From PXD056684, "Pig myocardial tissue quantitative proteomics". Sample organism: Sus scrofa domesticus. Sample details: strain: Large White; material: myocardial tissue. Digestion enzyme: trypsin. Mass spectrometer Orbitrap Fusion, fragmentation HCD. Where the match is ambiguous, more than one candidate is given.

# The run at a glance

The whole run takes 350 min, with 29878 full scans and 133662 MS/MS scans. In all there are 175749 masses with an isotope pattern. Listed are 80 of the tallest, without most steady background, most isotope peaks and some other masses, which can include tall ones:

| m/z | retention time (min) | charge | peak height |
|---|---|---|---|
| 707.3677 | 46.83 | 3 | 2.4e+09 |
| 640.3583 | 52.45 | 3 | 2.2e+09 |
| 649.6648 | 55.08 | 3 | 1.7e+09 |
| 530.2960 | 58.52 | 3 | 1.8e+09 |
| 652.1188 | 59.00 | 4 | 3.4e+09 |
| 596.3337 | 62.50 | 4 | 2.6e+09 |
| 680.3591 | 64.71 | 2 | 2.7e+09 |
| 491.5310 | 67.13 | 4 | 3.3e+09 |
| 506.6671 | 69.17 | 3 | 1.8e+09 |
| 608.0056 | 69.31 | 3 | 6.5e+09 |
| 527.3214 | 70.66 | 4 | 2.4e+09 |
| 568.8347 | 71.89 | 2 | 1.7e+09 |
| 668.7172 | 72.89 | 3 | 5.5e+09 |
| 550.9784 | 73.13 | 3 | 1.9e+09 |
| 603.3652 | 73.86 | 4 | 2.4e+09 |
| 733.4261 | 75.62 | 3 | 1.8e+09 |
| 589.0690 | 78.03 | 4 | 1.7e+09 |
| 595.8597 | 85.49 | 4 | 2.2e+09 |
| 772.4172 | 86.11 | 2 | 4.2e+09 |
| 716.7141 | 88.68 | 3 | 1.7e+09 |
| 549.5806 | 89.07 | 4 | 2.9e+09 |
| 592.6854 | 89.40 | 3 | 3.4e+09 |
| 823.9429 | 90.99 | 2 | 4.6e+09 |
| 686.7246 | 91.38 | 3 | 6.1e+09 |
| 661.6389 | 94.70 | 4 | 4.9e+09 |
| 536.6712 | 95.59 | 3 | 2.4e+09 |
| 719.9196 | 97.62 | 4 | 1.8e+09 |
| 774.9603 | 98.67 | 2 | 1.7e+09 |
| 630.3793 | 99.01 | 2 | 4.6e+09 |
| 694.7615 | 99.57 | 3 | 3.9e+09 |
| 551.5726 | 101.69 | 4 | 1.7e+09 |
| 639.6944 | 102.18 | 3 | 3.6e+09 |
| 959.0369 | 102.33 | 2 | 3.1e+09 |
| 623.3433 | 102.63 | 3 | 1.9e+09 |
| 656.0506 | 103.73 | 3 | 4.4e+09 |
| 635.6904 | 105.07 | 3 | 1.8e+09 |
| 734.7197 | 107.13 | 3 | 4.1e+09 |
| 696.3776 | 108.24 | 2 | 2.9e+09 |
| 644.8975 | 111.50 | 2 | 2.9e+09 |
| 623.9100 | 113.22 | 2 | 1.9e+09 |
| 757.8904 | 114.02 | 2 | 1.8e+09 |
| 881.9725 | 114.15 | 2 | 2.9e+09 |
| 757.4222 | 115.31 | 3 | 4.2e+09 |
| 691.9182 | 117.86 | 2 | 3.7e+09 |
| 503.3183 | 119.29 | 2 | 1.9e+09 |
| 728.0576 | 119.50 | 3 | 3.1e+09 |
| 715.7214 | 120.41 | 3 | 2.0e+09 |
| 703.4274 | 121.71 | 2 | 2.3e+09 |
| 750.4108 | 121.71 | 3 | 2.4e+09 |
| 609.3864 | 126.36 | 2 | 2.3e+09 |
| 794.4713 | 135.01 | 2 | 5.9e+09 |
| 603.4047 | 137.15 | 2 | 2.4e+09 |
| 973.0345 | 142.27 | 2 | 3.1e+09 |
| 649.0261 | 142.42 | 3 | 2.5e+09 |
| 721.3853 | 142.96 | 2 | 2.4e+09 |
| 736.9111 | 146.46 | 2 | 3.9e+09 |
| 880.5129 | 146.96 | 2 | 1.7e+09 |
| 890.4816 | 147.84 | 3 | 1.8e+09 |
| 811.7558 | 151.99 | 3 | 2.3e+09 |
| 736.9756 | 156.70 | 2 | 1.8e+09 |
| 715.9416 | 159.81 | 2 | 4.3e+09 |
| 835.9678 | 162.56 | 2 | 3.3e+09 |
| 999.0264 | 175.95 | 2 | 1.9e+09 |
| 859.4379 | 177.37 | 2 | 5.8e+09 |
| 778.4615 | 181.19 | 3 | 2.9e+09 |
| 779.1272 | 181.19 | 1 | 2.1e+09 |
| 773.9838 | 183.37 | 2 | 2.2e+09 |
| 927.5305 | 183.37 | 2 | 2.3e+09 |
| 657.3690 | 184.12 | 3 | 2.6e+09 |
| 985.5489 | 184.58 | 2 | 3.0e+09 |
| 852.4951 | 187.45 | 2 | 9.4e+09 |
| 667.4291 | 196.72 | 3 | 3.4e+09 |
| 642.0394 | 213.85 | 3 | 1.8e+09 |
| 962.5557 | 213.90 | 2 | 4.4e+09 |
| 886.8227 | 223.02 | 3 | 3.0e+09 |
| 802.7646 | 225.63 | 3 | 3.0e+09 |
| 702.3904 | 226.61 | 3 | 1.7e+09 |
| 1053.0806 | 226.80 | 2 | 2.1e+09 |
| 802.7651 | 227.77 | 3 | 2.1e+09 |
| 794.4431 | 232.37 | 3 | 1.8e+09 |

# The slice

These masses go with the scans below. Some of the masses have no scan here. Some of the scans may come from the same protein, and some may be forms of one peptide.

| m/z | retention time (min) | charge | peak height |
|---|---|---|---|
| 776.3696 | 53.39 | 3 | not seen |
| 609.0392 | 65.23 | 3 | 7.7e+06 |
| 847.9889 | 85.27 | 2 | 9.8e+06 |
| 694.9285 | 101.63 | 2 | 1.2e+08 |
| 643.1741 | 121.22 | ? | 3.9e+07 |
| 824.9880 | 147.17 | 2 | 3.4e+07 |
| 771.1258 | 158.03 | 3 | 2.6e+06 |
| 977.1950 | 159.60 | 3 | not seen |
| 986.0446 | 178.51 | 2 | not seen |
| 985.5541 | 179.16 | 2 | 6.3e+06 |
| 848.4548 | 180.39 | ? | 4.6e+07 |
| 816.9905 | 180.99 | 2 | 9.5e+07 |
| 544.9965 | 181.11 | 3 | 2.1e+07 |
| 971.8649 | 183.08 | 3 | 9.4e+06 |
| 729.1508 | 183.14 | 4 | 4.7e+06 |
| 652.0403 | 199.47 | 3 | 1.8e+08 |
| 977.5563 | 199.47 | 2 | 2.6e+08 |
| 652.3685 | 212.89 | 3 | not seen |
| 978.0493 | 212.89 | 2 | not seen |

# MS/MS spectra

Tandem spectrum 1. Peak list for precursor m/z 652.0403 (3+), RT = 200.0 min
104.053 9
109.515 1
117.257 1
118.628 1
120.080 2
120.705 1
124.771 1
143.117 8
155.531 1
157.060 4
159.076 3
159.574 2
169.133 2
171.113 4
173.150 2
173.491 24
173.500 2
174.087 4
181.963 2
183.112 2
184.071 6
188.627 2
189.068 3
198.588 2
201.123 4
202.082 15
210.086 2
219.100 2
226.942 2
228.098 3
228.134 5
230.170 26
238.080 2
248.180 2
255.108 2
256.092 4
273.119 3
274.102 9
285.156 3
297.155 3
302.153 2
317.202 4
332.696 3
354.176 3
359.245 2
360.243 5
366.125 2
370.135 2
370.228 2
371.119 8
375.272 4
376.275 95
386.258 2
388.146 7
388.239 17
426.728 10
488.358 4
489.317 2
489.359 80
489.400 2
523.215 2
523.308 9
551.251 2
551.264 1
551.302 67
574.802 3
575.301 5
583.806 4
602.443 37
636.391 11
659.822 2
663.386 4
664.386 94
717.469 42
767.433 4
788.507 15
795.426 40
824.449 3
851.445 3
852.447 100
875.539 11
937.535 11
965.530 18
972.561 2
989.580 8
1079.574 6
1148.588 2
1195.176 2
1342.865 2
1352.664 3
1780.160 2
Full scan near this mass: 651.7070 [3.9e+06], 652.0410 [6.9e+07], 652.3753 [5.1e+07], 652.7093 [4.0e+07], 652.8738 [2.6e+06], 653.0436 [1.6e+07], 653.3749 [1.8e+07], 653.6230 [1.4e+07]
Peak annotations:
- 376.275: y1
- 489.359: y2
- 602.443: y3
- 717.469: y4
- 788.507: y5
- 875.539: y6
- 989.580: y7
- 317.202: b1
- 388.239: b2
- 551.302: b3
- 664.386: b4
- 795.426: b5
- 852.447: b6
- 965.530: b7
- 1079.574: b8
- 1352.664: b11
- 972.561: y7-NH3
- 370.228: b2-H2O
- 1148.588: b9-H2O
- 360.243: a2
- 523.308: a3
- 636.391: a4
- 767.433: a5
- 824.449: a6
- 937.535: a7
- 143.117: int GL-CO
- 159.076: int SA
- 171.113: int GL
- 174.087: int NS-CO
- 184.071: int NS-H2O
- 189.068: int MG
- 202.082: int NS
- 228.134: int LN
- 255.108: int NSA-H2O
- 256.092: int SAD-H2O
- 273.119: int NSA
- 274.102: int SAD
- 285.156: int GLN
- 302.153: int LMG
- 388.146: int NSAD
- 104.053: immonium M
- 230.170: intact tag
What it could be:
#1 (+229.16)-SAYLMGLNSADLLK(+229.16) - 99%

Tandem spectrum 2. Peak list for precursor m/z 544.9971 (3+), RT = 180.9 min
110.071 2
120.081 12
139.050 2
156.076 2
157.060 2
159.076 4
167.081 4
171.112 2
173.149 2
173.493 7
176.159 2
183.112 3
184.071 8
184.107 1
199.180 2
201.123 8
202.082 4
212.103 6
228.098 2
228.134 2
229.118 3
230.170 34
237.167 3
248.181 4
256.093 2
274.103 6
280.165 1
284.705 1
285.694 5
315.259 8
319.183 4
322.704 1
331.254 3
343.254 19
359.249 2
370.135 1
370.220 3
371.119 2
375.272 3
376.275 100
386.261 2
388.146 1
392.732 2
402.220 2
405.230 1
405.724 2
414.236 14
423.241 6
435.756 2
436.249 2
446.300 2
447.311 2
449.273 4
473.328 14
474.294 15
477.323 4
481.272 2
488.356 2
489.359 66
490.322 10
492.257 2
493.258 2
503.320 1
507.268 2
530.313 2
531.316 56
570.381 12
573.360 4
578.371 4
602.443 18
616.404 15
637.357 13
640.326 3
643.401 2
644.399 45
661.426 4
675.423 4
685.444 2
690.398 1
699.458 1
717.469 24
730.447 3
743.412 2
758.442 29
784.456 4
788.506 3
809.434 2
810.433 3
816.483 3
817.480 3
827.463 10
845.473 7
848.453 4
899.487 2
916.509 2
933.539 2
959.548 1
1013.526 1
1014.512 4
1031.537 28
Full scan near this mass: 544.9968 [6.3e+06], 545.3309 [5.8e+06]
Against scan 1, this peptide measures about 321.13 Da lighter. Shared peaks include that scan's y1, y2, y3, y4 and y5. Moved by the same mass: that scan's b4 to 343.254 (b1 here), b5 to 474.294 (b2 here), b6 to 531.316 (b3 here), b7 to 644.399 (b4 here), b8 to 758.442 (b5 here).
Peak annotations:
- 376.275: y1
- 489.359: y2
- 602.443: y3
- 717.469: y4
- 788.506: y5
- 343.254: b1
- 474.294: b2
- 531.316: b3
- 644.399: b4
- 758.442: b5
- 845.473: b6
- 916.509: b7
- 1031.537: b8
- 359.249: y1-NH3
- 699.458: y4-H2O
- 637.357: y10-NH3^2
- 827.463: b6-H2O
- 899.487: b7-NH3
- 1013.526: b8-H2O
- 1014.512: b8-NH3
- 315.259: a1
- 446.300: a2
- 503.320: a3
- 616.404: a4
- 730.447: a5
- 817.480: a6
- 159.076: int SA
- 171.112: int GL
- 184.071: int NS-H2O
- 201.123: int DL-CO
- 202.082: int NS
- 228.134: int LN
- 229.118: int DL
- 256.093: int SAD-H2O
- 274.103: int SAD
- 388.146: int NSAD
- 230.170: intact tag
What it could be:
#1 (+229.16)-LMGLNSADLLK(+229.16) - 99%

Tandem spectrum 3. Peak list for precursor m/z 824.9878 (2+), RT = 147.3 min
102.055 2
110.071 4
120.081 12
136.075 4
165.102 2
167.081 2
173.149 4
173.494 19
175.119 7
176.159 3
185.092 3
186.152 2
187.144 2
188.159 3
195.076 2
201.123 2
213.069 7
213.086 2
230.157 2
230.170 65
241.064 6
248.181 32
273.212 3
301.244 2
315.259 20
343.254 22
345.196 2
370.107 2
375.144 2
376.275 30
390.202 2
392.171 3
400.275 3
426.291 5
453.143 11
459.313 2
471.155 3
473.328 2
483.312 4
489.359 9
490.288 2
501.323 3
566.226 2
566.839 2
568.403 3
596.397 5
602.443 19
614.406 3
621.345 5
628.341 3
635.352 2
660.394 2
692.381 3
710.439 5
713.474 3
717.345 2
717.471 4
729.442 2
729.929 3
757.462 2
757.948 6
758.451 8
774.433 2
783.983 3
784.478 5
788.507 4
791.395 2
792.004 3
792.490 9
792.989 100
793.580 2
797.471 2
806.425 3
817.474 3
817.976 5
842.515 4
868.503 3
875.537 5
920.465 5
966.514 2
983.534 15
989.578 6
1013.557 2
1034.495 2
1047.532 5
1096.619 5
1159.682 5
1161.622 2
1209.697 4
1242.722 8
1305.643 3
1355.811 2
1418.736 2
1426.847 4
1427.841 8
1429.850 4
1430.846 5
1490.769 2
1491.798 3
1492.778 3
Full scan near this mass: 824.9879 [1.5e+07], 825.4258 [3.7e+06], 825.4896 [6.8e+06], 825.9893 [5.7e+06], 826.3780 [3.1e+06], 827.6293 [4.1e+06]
Against scan 2, the neutral mass is about 15.99 Da heavier. Shared peaks include scan 2's b1, y1, y2, y3, y4 and y5. Moved by the same mass: that scan's b2 to 490.288, b4 to 660.394, b5 to 774.433, b8 to 1047.532.
Peak annotations:
- 376.275: y1
- 489.359: y2
- 602.443: y3
- 717.471: y4
- 788.507: y5
- 875.537: y6
- 989.578: y7
- 1159.682: y9
- 343.254: b1
- 490.288: b2
- 660.394: b4
- 774.433: b5
- 1047.532: b8
- 1242.722: y10-CH4SO
- 426.291: b2-CH4SO
- 483.312: b3-CH4SO
- 596.397: b4-CH4SO
- 710.439: b5-CH4SO
- 797.471: b6-CH4SO
- 868.503: b7-CH4SO
- 983.534: b8-CH4SO
- 1096.619: b9-CH4SO
- 1209.697: b10-CH4SO
- 315.259: a1
- 792.989: prec-CH4SO^2
- 230.170: intact tag
What it could be:
#1 (+229.16)-LM(+15.99)GLNSADLLK(+229.16) - 99%

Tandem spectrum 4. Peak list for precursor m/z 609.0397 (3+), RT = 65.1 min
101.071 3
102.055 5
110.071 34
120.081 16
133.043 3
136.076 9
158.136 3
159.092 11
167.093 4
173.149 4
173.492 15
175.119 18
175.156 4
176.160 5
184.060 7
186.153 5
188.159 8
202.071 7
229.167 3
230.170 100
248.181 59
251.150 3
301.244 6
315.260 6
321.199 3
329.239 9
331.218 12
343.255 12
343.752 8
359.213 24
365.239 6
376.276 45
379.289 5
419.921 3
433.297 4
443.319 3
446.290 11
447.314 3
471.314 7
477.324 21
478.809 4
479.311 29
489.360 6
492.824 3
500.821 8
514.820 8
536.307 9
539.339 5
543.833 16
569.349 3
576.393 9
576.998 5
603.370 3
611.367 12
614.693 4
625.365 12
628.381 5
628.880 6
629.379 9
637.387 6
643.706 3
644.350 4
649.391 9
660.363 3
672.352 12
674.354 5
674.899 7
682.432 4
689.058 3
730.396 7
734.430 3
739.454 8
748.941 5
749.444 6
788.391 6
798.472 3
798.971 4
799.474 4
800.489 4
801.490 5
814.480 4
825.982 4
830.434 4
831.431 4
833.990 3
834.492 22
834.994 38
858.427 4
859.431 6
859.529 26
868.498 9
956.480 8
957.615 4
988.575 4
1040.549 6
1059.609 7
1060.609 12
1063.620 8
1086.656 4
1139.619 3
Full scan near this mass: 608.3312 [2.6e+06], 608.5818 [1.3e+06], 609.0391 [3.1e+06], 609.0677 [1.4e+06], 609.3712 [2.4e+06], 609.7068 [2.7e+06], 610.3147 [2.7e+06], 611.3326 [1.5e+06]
Peak annotations:
- 376.276: y1
- 477.324: y2
- 576.393: y3
- 739.454: y4
- 868.498: y5
- 1040.549: y7
- 1139.619: y8
- 748.941: y9^2
- 329.239: b1
- 343.752: b2^2
- 957.615: b5
- 479.311: b5^2
- 1086.656: b6
- 543.833: b6^2
- 625.365: b7^2
- 674.899: b8^2
- 301.244: a1
- 603.370: prec-NH3^3
- 629.379: int K(+229.16)VGN(+0.98)
- 102.055: immonium E
- 136.076: immonium Y
- 230.170: intact tag
- 749.444: y9^2+i
What it could be:
#1 (+229.16)-VK(+229.16)VGN(+0.98)EYVTK(+229.16) - 98%

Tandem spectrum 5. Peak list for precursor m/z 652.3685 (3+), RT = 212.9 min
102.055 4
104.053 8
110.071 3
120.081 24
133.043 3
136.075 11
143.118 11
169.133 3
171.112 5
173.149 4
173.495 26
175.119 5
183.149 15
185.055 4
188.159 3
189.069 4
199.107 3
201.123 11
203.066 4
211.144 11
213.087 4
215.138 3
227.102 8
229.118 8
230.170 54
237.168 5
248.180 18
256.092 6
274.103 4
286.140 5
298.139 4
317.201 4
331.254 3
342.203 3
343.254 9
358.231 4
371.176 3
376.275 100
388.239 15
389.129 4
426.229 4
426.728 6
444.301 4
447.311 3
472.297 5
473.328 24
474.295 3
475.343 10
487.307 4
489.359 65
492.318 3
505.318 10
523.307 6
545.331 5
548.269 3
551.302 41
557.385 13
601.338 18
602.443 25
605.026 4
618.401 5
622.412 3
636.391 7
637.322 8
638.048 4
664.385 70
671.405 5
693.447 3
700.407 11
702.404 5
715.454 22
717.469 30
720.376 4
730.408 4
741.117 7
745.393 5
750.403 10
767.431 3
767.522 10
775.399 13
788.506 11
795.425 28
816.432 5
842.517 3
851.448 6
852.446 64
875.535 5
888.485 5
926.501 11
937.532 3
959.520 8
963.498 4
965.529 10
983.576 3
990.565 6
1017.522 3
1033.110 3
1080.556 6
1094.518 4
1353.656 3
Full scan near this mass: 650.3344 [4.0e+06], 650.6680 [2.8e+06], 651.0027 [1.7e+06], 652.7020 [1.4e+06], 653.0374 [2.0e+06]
Compared with scan 1, the neutral mass is about 0.98 Da heavier. Recurring here: that scan's b6, b7, y1, y2, y3, y4, y5 and y6. Moved by the same mass: that scan's b8 to 1080.556, b11 to 1353.656, y7 to 990.565.
Peak annotations:
- 376.275: y1
- 489.359: y2
- 602.443: y3
- 717.469: y4
- 788.506: y5
- 875.535: y6
- 990.565: y7
- 317.201: b1
- 388.239: b2
- 551.302: b3
- 664.385: b4
- 795.425: b5
- 852.446: b6
- 965.529: b7
- 1080.556: b8
- 1353.656: b11
- 523.307: a3
- 636.391: a4
- 767.431: a5
- 937.532: a7
- 143.118: int GL-CO
- 171.112: int GL
- 185.055: int N(+0.98)S-H2O
- 189.069: int MG
- 201.123: int LN(+0.98)-CO
- 203.066: int N(+0.98)S
- 229.118: int LN(+0.98)
- 256.092: int N(+0.98)SA-H2O
- 274.103: int N(+0.98)SA
- 286.140: int GLN(+0.98)
- 342.203: int DLL
- 389.129: int N(+0.98)SAD
- 104.053: immonium M
- 136.075: immonium Y
- 230.170: intact tag
What it could be:
#1 (+229.16)-SAYLMGLN(+0.98)SADLLK(+229.16) - 99%

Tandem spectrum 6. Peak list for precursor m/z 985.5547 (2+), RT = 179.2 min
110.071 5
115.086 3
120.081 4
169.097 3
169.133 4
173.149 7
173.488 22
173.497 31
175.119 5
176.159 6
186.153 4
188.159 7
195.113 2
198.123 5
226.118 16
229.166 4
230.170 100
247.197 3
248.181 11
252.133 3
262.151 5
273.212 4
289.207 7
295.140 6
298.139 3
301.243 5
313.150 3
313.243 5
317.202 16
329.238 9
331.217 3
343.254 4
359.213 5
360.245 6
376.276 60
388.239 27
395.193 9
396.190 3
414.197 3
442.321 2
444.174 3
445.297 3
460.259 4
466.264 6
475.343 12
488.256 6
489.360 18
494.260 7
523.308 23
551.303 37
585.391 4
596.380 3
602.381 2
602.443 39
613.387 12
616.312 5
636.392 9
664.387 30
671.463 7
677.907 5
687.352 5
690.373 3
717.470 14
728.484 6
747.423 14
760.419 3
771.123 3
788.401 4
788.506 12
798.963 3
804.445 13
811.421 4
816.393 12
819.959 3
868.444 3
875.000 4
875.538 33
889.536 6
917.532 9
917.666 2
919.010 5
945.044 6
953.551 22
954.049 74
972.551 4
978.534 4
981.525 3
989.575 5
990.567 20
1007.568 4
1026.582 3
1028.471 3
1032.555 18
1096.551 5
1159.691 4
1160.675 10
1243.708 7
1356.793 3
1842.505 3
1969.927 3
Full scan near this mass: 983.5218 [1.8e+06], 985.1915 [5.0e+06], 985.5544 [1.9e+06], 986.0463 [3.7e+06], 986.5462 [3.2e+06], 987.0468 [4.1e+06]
Against scan 1, this peptide measures about 16.00 Da heavier. Recurring here: that scan's b4, y1, y2, y3, y4, y5, y6 and y7. Shifted by that mass: that scan's b5 to 811.421, b6 to 868.444, b7 to 981.525.
Peak annotations:
- 376.276: y1
- 489.360: y2
- 602.443: y3
- 717.470: y4
- 788.506: y5
- 875.538: y6
- 989.575: y7
- 1159.691: y9
- 317.202: b1
- 388.239: b2
- 551.303: b3
- 664.387: b4
- 811.421: b5
- 868.444: b6
- 981.525: b7
- 972.551: y7-NH3
- 747.423: b5-CH4SO
- 804.445: b6-CH4SO
- 917.532: b7-CH4SO
- 289.207: a1
- 360.245: a2
- 523.308: a3
- 636.392: a4
- 953.551: prec-CH4SO^2
- 230.170: intact tag
What it could be:
#1 (+229.16)-SAYLM(+15.99)GLNSADLLK(+229.16) - 99%

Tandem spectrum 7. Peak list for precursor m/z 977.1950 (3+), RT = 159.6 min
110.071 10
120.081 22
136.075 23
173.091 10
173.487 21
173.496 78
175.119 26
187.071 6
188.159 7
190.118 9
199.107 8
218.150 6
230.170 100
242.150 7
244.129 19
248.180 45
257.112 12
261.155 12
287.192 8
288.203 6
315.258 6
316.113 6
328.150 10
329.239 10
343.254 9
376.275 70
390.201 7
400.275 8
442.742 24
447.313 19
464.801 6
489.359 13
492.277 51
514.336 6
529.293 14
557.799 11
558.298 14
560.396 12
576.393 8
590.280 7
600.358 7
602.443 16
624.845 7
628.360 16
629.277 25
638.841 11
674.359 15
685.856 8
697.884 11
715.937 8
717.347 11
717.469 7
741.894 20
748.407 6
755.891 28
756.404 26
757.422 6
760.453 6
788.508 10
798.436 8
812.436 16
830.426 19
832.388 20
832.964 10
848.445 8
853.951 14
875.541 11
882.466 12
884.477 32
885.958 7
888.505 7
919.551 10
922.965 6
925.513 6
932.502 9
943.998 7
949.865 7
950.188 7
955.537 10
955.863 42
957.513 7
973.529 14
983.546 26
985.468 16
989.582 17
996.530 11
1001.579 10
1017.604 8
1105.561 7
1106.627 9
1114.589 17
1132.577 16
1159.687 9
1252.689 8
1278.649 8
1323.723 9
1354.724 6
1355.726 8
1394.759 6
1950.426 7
Against scan 6, this peptide measures about 959.47 Da heavier. The peaks in common include scan 6's y1, y2, y3, y4, y5, y6, y7 and y9.
Peak annotations:
- 376.275: y1
- 489.359: y2
- 602.443: y3
- 717.469: y4
- 788.508: y5
- 875.541: y6
- 989.582: y7
- 1159.687: y9
- 287.192: b1
- 832.388: b6
- 638.841: b8^2
- 674.359: b9^2
- 755.891: b10^2
- 812.436: b11^2
- 885.958: b12^2
- 955.863: prec-CH4SO^3
- 136.075: immonium Y
- 230.170: intact tag
What it could be:
#1 (+229.16)-GTEEADK(+229.16)SAYLM(+15.99)GLNSADLLK(+229.16) - 99%

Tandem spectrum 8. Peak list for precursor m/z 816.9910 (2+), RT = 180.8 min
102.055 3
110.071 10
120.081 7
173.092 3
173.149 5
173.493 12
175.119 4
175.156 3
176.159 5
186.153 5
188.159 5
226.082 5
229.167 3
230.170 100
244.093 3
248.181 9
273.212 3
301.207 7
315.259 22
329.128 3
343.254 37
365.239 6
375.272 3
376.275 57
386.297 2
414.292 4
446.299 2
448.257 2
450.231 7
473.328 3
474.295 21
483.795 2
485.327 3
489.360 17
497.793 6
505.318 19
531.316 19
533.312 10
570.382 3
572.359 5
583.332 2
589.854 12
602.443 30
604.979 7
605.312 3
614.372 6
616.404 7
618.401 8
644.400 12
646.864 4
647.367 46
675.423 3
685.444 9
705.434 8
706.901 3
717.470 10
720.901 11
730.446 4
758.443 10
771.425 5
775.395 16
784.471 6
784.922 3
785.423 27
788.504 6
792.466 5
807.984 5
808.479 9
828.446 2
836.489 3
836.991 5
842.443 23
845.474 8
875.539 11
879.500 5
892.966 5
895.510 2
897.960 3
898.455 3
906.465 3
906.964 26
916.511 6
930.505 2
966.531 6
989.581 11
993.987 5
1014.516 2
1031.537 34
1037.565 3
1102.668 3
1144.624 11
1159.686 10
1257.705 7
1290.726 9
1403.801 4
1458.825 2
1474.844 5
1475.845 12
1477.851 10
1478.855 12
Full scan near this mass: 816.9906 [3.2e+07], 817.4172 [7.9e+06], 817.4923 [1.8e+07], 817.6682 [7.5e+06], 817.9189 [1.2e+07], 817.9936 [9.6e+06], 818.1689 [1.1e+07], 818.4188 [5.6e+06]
Same neutral mass as scan 2, at another charge and at about the same time. Shared peaks include scan 2's b6, b7, b8, y1, y2, y3, y4 and y5.
Peak annotations:
- 376.275: y1
- 489.360: y2
- 602.443: y3
- 717.470: y4
- 788.504: y5
- 875.539: y6
- 989.581: y7
- 1102.668: y8
- 1159.686: y9
- 1290.726: y10
- 343.254: b1
- 474.295: b2
- 531.316: b3
- 644.400: b4
- 758.443: b5
- 845.474: b6
- 916.511: b7
- 1031.537: b8
- 1144.624: b9
- 1257.705: b10
- 828.446: b6-NH3
- 1014.516: b8-NH3
- 315.259: a1
- 446.299: a2
- 616.404: a4
- 730.446: a5
- 807.984: prec-H2O^2
- 808.479: prec-NH3^2
- 230.170: intact tag
What it could be:
#1 (+229.16)-LMGLNSADLLK(+229.16) - 99%

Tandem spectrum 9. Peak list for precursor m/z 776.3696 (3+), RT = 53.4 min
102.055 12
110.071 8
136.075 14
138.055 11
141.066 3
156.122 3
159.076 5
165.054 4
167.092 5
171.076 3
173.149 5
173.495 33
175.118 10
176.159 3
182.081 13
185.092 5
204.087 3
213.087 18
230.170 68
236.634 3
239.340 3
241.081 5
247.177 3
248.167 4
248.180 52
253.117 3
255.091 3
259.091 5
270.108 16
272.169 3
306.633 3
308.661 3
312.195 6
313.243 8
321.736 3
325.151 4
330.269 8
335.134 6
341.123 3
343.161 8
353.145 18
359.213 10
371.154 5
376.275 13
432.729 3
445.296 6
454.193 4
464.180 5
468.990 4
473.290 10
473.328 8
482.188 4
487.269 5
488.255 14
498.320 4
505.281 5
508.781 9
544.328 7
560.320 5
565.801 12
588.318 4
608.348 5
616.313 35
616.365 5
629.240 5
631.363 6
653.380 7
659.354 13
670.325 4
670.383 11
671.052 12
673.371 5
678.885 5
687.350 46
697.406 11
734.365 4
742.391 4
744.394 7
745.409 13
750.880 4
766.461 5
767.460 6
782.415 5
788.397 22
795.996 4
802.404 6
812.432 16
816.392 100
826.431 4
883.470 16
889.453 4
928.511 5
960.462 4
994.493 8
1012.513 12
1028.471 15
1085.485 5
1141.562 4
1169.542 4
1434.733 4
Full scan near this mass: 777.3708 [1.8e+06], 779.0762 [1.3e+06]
Peak annotations:
- 182.081: y1
- 253.117: y2
- 697.406: y4
- 812.432: y5
- 883.470: y6
- 1012.513: y7
- 1141.562: y8
- 359.213: b1
- 488.255: b2
- 616.313: b3
- 687.350: b4
- 816.392: b5
- 1028.471: b7
- 1085.485: b8
- 670.325: b4-NH3
- 588.318: a3
- 659.354: a4
- 788.397: a5
- 270.108: int PDG
- 371.154: int PDGT
- 544.328: int ADK(+229.16)
- 560.320: int DK(+229.16)S
- 629.240: int PDGTEE
- 631.363: int ADK(+229.16)S
- 673.371: int EADK(+229.16)
- 102.055: immonium E
- 136.075: immonium Y
- 230.170: intact tag
What it could be:
#1 (+229.16)-EEQAEPDGTEEADK(+229.16)SAY - 99%

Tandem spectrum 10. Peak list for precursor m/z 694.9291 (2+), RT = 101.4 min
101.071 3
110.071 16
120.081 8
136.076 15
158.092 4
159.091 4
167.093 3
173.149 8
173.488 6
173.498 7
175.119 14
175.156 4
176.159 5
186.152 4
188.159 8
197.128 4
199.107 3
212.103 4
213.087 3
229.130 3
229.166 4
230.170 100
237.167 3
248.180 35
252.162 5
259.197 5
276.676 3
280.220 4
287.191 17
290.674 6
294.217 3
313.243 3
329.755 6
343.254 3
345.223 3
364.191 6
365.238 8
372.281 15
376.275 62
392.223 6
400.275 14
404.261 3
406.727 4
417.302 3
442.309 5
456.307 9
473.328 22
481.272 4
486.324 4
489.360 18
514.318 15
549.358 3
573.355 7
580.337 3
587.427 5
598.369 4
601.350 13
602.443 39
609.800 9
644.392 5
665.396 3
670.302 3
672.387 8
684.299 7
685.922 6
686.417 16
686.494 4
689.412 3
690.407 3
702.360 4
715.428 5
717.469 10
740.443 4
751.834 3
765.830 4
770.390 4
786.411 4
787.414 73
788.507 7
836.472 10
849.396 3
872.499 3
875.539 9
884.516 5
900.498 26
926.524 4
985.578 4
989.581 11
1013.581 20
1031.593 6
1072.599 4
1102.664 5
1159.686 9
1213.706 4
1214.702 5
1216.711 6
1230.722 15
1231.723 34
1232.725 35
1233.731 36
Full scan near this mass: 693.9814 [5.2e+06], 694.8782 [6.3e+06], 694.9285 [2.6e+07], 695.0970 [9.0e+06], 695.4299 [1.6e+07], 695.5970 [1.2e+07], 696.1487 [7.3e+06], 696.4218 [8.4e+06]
Against scan 8, the neutral mass is about 244.12 Da lighter. The peaks in common include scan 8's y1, y2, y3, y4, y5, y6, y7 and y8. Shifted by that mass: scan 8's b3 to 287.191 (b1 here), b4 to 400.275 (b2 here), b5 to 514.318 (b3 here), b6 to 601.350 (b4 here), b7 to 672.387 (b5 here).
Peak annotations:
- 376.275: y1
- 489.360: y2
- 602.443: y3
- 717.469: y4
- 788.507: y5
- 875.539: y6
- 989.581: y7
- 1102.664: y8
- 287.191: b1
- 400.275: b2
- 514.318: b3
- 601.350: b4
- 672.387: b5
- 787.414: b6
- 900.498: b7
- 1013.581: b8
- 770.390: b6-NH3
- 259.197: a1
- 372.281: a2
- 486.324: a3
- 573.355: a4
- 644.392: a5
- 872.499: a7
- 685.922: prec-H2O^2
- 686.417: prec-NH3^2
- 230.170: intact tag
What it could be:
#1 (+229.16)-GLNSADLLK(+229.16) - 99%

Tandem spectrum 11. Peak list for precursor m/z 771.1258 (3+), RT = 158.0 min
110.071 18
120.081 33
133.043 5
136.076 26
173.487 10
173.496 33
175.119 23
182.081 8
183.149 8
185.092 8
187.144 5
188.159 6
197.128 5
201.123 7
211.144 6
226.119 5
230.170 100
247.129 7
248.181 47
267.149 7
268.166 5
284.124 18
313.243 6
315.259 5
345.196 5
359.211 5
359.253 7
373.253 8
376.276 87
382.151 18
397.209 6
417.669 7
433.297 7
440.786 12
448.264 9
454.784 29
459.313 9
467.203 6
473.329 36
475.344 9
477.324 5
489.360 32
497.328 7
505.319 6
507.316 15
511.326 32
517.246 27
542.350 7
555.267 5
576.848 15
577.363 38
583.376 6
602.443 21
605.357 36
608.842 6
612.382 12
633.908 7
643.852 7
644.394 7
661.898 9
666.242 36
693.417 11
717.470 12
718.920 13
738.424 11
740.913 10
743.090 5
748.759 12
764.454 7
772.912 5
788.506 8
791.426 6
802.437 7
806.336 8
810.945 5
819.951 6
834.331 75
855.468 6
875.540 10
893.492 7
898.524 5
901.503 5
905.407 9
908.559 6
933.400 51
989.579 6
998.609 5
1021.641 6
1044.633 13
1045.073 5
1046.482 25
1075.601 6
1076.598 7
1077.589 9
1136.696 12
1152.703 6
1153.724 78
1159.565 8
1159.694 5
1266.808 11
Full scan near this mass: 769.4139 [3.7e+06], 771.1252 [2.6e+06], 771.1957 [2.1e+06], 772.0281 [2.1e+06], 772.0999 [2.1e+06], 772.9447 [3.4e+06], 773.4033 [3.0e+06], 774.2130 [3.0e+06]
Against scan 1, this peptide measures about 357.26 Da heavier. Shared peaks include scan 1's y1, y2, y3, y4, y5, y6 and y7. Moved by the same mass: scan 1's b3 to 908.559 (b4 here), b4 to 1021.641 (b5 here).
Peak annotations:
- 376.276: y1
- 489.360: y2
- 602.443: y3
- 717.470: y4
- 788.506: y5
- 875.540: y6
- 989.579: y7
- 1159.694: y9
- 373.253: b3^2
- 908.559: b4
- 454.784: b4^2
- 1021.641: b5
- 511.326: b5^2
- 576.848: b6^2
- 605.357: b7^2
- 661.898: b8^2
- 718.920: b9^2
- 855.468: b12^2
- 359.253: y1-NH3
- 810.945: y13-NH3^2
- 136.076: immonium Y
- 230.170: intact tag
What it could be:
#1 (+229.16)-K(+229.16)SAYLMGLNSADLLK(+229.16) - 99%

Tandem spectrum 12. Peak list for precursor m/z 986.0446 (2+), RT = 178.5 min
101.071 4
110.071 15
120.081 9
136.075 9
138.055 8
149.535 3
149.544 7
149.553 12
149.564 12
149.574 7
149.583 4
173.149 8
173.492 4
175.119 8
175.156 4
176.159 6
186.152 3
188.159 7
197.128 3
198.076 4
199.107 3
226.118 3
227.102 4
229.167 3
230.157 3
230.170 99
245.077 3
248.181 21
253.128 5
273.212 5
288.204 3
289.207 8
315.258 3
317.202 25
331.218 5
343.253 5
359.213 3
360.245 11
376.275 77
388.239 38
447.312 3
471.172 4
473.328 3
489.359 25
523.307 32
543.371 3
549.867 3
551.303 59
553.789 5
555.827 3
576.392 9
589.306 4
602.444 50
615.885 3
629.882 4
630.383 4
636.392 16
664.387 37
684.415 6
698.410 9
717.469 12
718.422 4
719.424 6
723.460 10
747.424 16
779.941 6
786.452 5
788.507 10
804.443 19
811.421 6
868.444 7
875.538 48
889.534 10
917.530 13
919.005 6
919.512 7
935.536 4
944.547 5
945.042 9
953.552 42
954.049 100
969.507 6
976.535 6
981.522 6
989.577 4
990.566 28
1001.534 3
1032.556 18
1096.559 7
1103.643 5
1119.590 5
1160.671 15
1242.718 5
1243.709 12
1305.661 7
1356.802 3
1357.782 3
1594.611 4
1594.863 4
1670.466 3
Compared with scan 6, the neutral mass is about 0.98 Da heavier. Shared peaks include that scan's b6, b7, y1, y2, y3, y4, y5 and y6. Moved by the same mass: that scan's y7 to 990.566, y9 to 1160.671.
Peak annotations:
- 376.275: y1
- 489.359: y2
- 602.444: y3
- 717.469: y4
- 788.507: y5
- 875.538: y6
- 990.566: y7
- 1103.643: y8
- 1160.671: y9
- 317.202: b1
- 388.239: b2
- 551.303: b3
- 664.387: b4
- 811.421: b5
- 868.444: b6
- 981.522: b7
- 1096.559: b8
- 1243.709: y10-CH4SO
- 747.424: b5-CH4SO
- 804.443: b6-CH4SO
- 917.530: b7-CH4SO
- 1032.556: b8-CH4SO
- 1119.590: b9-CH4SO
- 289.207: a1
- 360.245: a2
- 523.307: a3
- 636.392: a4
- 954.049: prec-CH4SO^2
- 136.075: immonium Y
- 230.170: intact tag
What it could be:
#1 (+229.16)-SAYLM(+15.99)GLN(+0.98)SADLLK(+229.16) - 99%

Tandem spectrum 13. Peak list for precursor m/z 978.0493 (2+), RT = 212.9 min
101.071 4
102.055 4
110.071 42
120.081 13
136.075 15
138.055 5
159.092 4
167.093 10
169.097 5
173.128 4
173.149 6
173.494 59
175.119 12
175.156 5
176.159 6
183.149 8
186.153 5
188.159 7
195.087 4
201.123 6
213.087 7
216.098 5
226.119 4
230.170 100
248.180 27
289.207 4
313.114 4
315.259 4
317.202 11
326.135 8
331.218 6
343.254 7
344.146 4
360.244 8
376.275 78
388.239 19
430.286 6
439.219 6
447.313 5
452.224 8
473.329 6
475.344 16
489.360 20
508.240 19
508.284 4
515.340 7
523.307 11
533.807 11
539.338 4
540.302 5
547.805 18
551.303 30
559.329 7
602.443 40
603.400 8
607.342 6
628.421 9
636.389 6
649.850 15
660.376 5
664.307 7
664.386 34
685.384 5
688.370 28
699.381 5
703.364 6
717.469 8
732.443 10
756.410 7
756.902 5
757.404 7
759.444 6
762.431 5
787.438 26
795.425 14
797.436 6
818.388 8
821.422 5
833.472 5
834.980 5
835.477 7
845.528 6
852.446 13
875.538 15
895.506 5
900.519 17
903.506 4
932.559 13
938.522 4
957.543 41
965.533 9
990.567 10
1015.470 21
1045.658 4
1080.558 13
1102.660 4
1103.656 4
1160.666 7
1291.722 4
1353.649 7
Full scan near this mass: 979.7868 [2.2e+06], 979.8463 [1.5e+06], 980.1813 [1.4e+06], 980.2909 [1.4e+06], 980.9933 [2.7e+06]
Same neutral mass as scan 5, at another charge and at about the same time. Recurring here: scan 5's b8, b11, y1, y2, y3, y4, y6 and y7.
Peak annotations:
- 376.275: y1
- 489.360: y2
- 602.443: y3
- 717.469: y4
- 875.538: y6
- 990.567: y7
- 1103.656: y8
- 1160.666: y9
- 1291.722: y10
- 317.202: b1
- 388.239: b2
- 551.303: b3
- 664.386: b4
- 795.425: b5
- 852.446: b6
- 965.533: b7
- 1080.558: b8
- 1353.649: b11
- 289.207: a1
- 360.244: a2
- 523.307: a3
- 636.389: a4
- 136.075: immonium Y
- 230.170: intact tag
What it could be:
#1 (+229.16)-SAYLMGLN(+0.98)SADLLK(+229.16) - 99%

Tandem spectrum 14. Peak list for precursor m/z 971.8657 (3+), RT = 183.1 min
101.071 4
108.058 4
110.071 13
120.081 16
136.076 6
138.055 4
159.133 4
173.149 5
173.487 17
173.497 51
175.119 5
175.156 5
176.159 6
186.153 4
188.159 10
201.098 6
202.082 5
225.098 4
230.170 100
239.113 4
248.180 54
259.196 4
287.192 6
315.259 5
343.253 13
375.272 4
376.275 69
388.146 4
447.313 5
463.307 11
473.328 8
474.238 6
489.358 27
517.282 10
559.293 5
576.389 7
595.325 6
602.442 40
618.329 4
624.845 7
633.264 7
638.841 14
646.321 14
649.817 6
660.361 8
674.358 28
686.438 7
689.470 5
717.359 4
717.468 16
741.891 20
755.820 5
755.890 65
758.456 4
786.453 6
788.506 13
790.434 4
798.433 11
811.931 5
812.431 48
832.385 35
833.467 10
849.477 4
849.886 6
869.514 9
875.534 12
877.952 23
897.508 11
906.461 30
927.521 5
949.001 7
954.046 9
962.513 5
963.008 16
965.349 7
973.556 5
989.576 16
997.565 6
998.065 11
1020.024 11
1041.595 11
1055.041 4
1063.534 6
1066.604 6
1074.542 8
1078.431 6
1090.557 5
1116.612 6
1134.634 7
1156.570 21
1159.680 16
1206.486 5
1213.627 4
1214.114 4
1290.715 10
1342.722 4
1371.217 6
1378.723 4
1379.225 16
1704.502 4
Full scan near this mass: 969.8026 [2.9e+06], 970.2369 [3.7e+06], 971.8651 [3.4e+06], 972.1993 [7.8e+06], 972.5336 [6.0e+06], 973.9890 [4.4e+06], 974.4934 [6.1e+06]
Compared with scan 7, this peptide measures about 15.99 Da lighter. The peaks in common include scan 7's y1, y2, y3, y4, y5, y6, y7 and y9. Shifted by that mass, divided by the ion's charge: scan 7's b12^2 to 877.952.
Peak annotations:
- 376.275: y1
- 489.358: y2
- 602.442: y3
- 717.468: y4
- 788.506: y5
- 875.534: y6
- 989.576: y7
- 1159.680: y9
- 1290.715: y10
- 1041.595: y15^2
- 1134.634: y17^2
- 287.192: b1
- 517.282: b3
- 646.321: b4
- 717.359: b5
- 832.385: b6
- 595.325: b7^2
- 638.841: b8^2
- 674.358: b9^2
- 755.890: b10^2
- 812.431: b11^2
- 877.952: b12^2
- 906.461: b13^2
- 963.008: b14^2
- 1020.024: b15^2
- 1063.534: b16^2
- 1156.570: b18^2
- 1090.557: b17-NH3^2
- 259.196: a1
- 618.329: a4
- 202.082: int NS
- 388.146: int NSAD
- 136.076: immonium Y
- 230.170: intact tag
What it could be:
#1 (+229.16)-GTEEADK(+229.16)SAYLMGLNSADLLK(+229.16) - 99%

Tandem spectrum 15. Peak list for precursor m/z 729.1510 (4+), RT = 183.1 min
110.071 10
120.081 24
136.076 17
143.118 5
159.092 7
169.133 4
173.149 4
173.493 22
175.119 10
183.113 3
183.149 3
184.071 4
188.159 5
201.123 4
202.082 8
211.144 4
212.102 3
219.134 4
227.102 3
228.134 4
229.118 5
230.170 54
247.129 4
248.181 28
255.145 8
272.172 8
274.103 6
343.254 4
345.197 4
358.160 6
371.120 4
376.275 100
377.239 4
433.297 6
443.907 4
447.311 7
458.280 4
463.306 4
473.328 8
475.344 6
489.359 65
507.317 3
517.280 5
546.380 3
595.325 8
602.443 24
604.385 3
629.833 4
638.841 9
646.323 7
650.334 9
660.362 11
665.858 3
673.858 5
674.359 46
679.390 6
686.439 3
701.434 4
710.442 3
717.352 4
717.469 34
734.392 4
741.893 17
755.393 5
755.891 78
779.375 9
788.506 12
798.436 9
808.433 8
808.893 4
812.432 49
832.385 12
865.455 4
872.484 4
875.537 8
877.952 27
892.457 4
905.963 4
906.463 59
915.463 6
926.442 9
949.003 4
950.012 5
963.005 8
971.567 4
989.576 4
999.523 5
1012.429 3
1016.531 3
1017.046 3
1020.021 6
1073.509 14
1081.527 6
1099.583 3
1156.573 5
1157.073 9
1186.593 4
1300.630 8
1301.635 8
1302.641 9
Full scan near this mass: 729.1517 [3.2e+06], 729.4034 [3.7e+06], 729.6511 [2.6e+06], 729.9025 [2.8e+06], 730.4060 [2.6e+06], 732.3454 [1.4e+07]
The same neutral mass as scan 14, in a different charge state and at about the same time. The peaks in common include that scan's b18^2, y1, y2, y3, y4, y5, y6 and y7.
Peak annotations:
- 376.275: y1
- 489.359: y2
- 602.443: y3
- 717.469: y4
- 788.506: y5
- 875.537: y6
- 989.576: y7
- 517.280: b3
- 646.323: b4
- 717.352: b5
- 832.385: b6
- 595.325: b7^2
- 638.841: b8^2
- 674.359: b9^2
- 755.891: b10^2
- 812.432: b11^2
- 877.952: b12^2
- 906.463: b13^2
- 963.005: b14^2
- 1020.021: b15^2
- 1156.573: b18^2
- 971.567: y7-H2O
- 629.833: b8-H2O^2
- 184.071: int NS-H2O
- 201.123: int DL-CO
- 202.082: int NS
- 228.134: int LN
- 229.118: int DL
- 274.103: int SAD
- 136.076: immonium Y
- 230.170: intact tag
- 1157.073: b18^2+i
What it could be:
#1 (+229.16)-GTEEADK(+229.16)SAYLMGLNSADLLK(+229.16) - 99%

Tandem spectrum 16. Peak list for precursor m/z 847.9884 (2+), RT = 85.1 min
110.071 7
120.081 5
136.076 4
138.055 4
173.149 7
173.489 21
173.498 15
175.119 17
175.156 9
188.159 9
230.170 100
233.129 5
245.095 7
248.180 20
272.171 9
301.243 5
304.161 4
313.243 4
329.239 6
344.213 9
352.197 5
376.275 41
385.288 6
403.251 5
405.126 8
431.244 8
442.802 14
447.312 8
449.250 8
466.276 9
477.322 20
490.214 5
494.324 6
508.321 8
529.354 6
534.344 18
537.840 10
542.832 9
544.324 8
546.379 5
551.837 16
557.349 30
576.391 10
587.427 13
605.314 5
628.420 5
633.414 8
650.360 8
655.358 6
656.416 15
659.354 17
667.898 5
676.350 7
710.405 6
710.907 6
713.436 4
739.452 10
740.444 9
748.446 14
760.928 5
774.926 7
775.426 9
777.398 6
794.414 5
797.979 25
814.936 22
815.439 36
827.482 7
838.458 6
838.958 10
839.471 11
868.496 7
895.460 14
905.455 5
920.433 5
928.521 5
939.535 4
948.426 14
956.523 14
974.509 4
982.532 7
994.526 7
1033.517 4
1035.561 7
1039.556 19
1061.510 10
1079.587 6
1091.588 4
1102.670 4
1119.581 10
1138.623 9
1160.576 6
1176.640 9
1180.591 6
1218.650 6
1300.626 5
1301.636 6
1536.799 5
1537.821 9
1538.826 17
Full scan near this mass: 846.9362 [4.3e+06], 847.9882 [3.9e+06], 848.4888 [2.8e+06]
Relative to scan 4, the neutral mass is about 130.14 Da lighter. The peaks in common include scan 4's b1, y1, y2, y3, y4 and y5. Shifted by that mass: scan 4's b5 to 827.482, b6 to 956.523.
Peak annotations:
- 376.275: y1
- 477.322: y2
- 576.391: y3
- 739.452: y4
- 868.496: y5
- 982.532: y6
- 1039.556: y7
- 1138.623: y8
- 329.239: b1
- 557.349: b2
- 656.416: b3
- 713.436: b4
- 827.482: b5
- 956.523: b6
- 1119.581: b7
- 1218.650: b8
- 301.243: a1
- 529.354: a2
- 628.420: a3
- 928.521: a6
- 1091.588: a7
- 839.471: prec-NH3^2
- 136.076: immonium Y
- 230.170: intact tag
What it could be:
#1 (+229.16)-VK(+100.02)VGNEYVTK(+229.16) - 90%

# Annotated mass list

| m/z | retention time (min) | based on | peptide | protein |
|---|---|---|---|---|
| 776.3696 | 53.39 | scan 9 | (+229.16)-EEQAEPDGTEEADK(+229.16)SAY | MYH7 |
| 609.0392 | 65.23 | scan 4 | (+229.16)-VK(+229.16)VGN(+0.98)EYVTK(+229.16) | MYH7 (or a close relative) |
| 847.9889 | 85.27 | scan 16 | (+229.16)-VK(+100.02)VGNEYVTK(+229.16) | MYH7 (or a close relative) |
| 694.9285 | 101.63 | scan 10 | (+229.16)-GLNSADLLK(+229.16) | MYH7 (or a close relative) |
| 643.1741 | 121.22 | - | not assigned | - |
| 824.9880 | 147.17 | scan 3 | (+229.16)-LM(+15.99)GLNSADLLK(+229.16) | MYH7 |
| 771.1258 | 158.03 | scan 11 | (+229.16)-K(+229.16)SAYLMGLNSADLLK(+229.16) | MYH7 |
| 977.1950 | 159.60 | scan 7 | (+229.16)-GTEEADK(+229.16)SAYLM(+15.99)GLNSADLLK(+229.16) | MYH7 |
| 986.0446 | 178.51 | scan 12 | (+229.16)-SAYLM(+15.99)GLN(+0.98)SADLLK(+229.16) | MYH7 |
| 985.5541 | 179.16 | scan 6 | (+229.16)-SAYLM(+15.99)GLNSADLLK(+229.16) | MYH7 |
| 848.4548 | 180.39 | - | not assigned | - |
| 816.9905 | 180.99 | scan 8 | (+229.16)-LMGLNSADLLK(+229.16) | MYH7 |
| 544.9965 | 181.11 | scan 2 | (+229.16)-LMGLNSADLLK(+229.16) | MYH7 |
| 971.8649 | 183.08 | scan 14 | (+229.16)-GTEEADK(+229.16)SAYLMGLNSADLLK(+229.16) | MYH7 |
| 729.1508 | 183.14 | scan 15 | (+229.16)-GTEEADK(+229.16)SAYLMGLNSADLLK(+229.16) | MYH7 |
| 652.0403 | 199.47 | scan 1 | (+229.16)-SAYLMGLNSADLLK(+229.16) | MYH7 |
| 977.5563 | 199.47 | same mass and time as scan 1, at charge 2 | (+229.16)-SAYLMGLNSADLLK(+229.16) | MYH7 |
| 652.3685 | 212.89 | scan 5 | (+229.16)-SAYLMGLN(+0.98)SADLLK(+229.16) | MYH7 |
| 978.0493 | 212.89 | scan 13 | (+229.16)-SAYLMGLN(+0.98)SADLLK(+229.16) | MYH7 |

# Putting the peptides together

- Scans 1, 2, 3, 4, 5, 6, 7, 8, 9, 10, 11, 12, 13, 14, 15 and 16: 7 peptides of Myosin-7 (MYH7, P79293). These scans cover residues 370-397 and 404-413 of its 1935 residues. 2 of the peptides could also come from a close relative.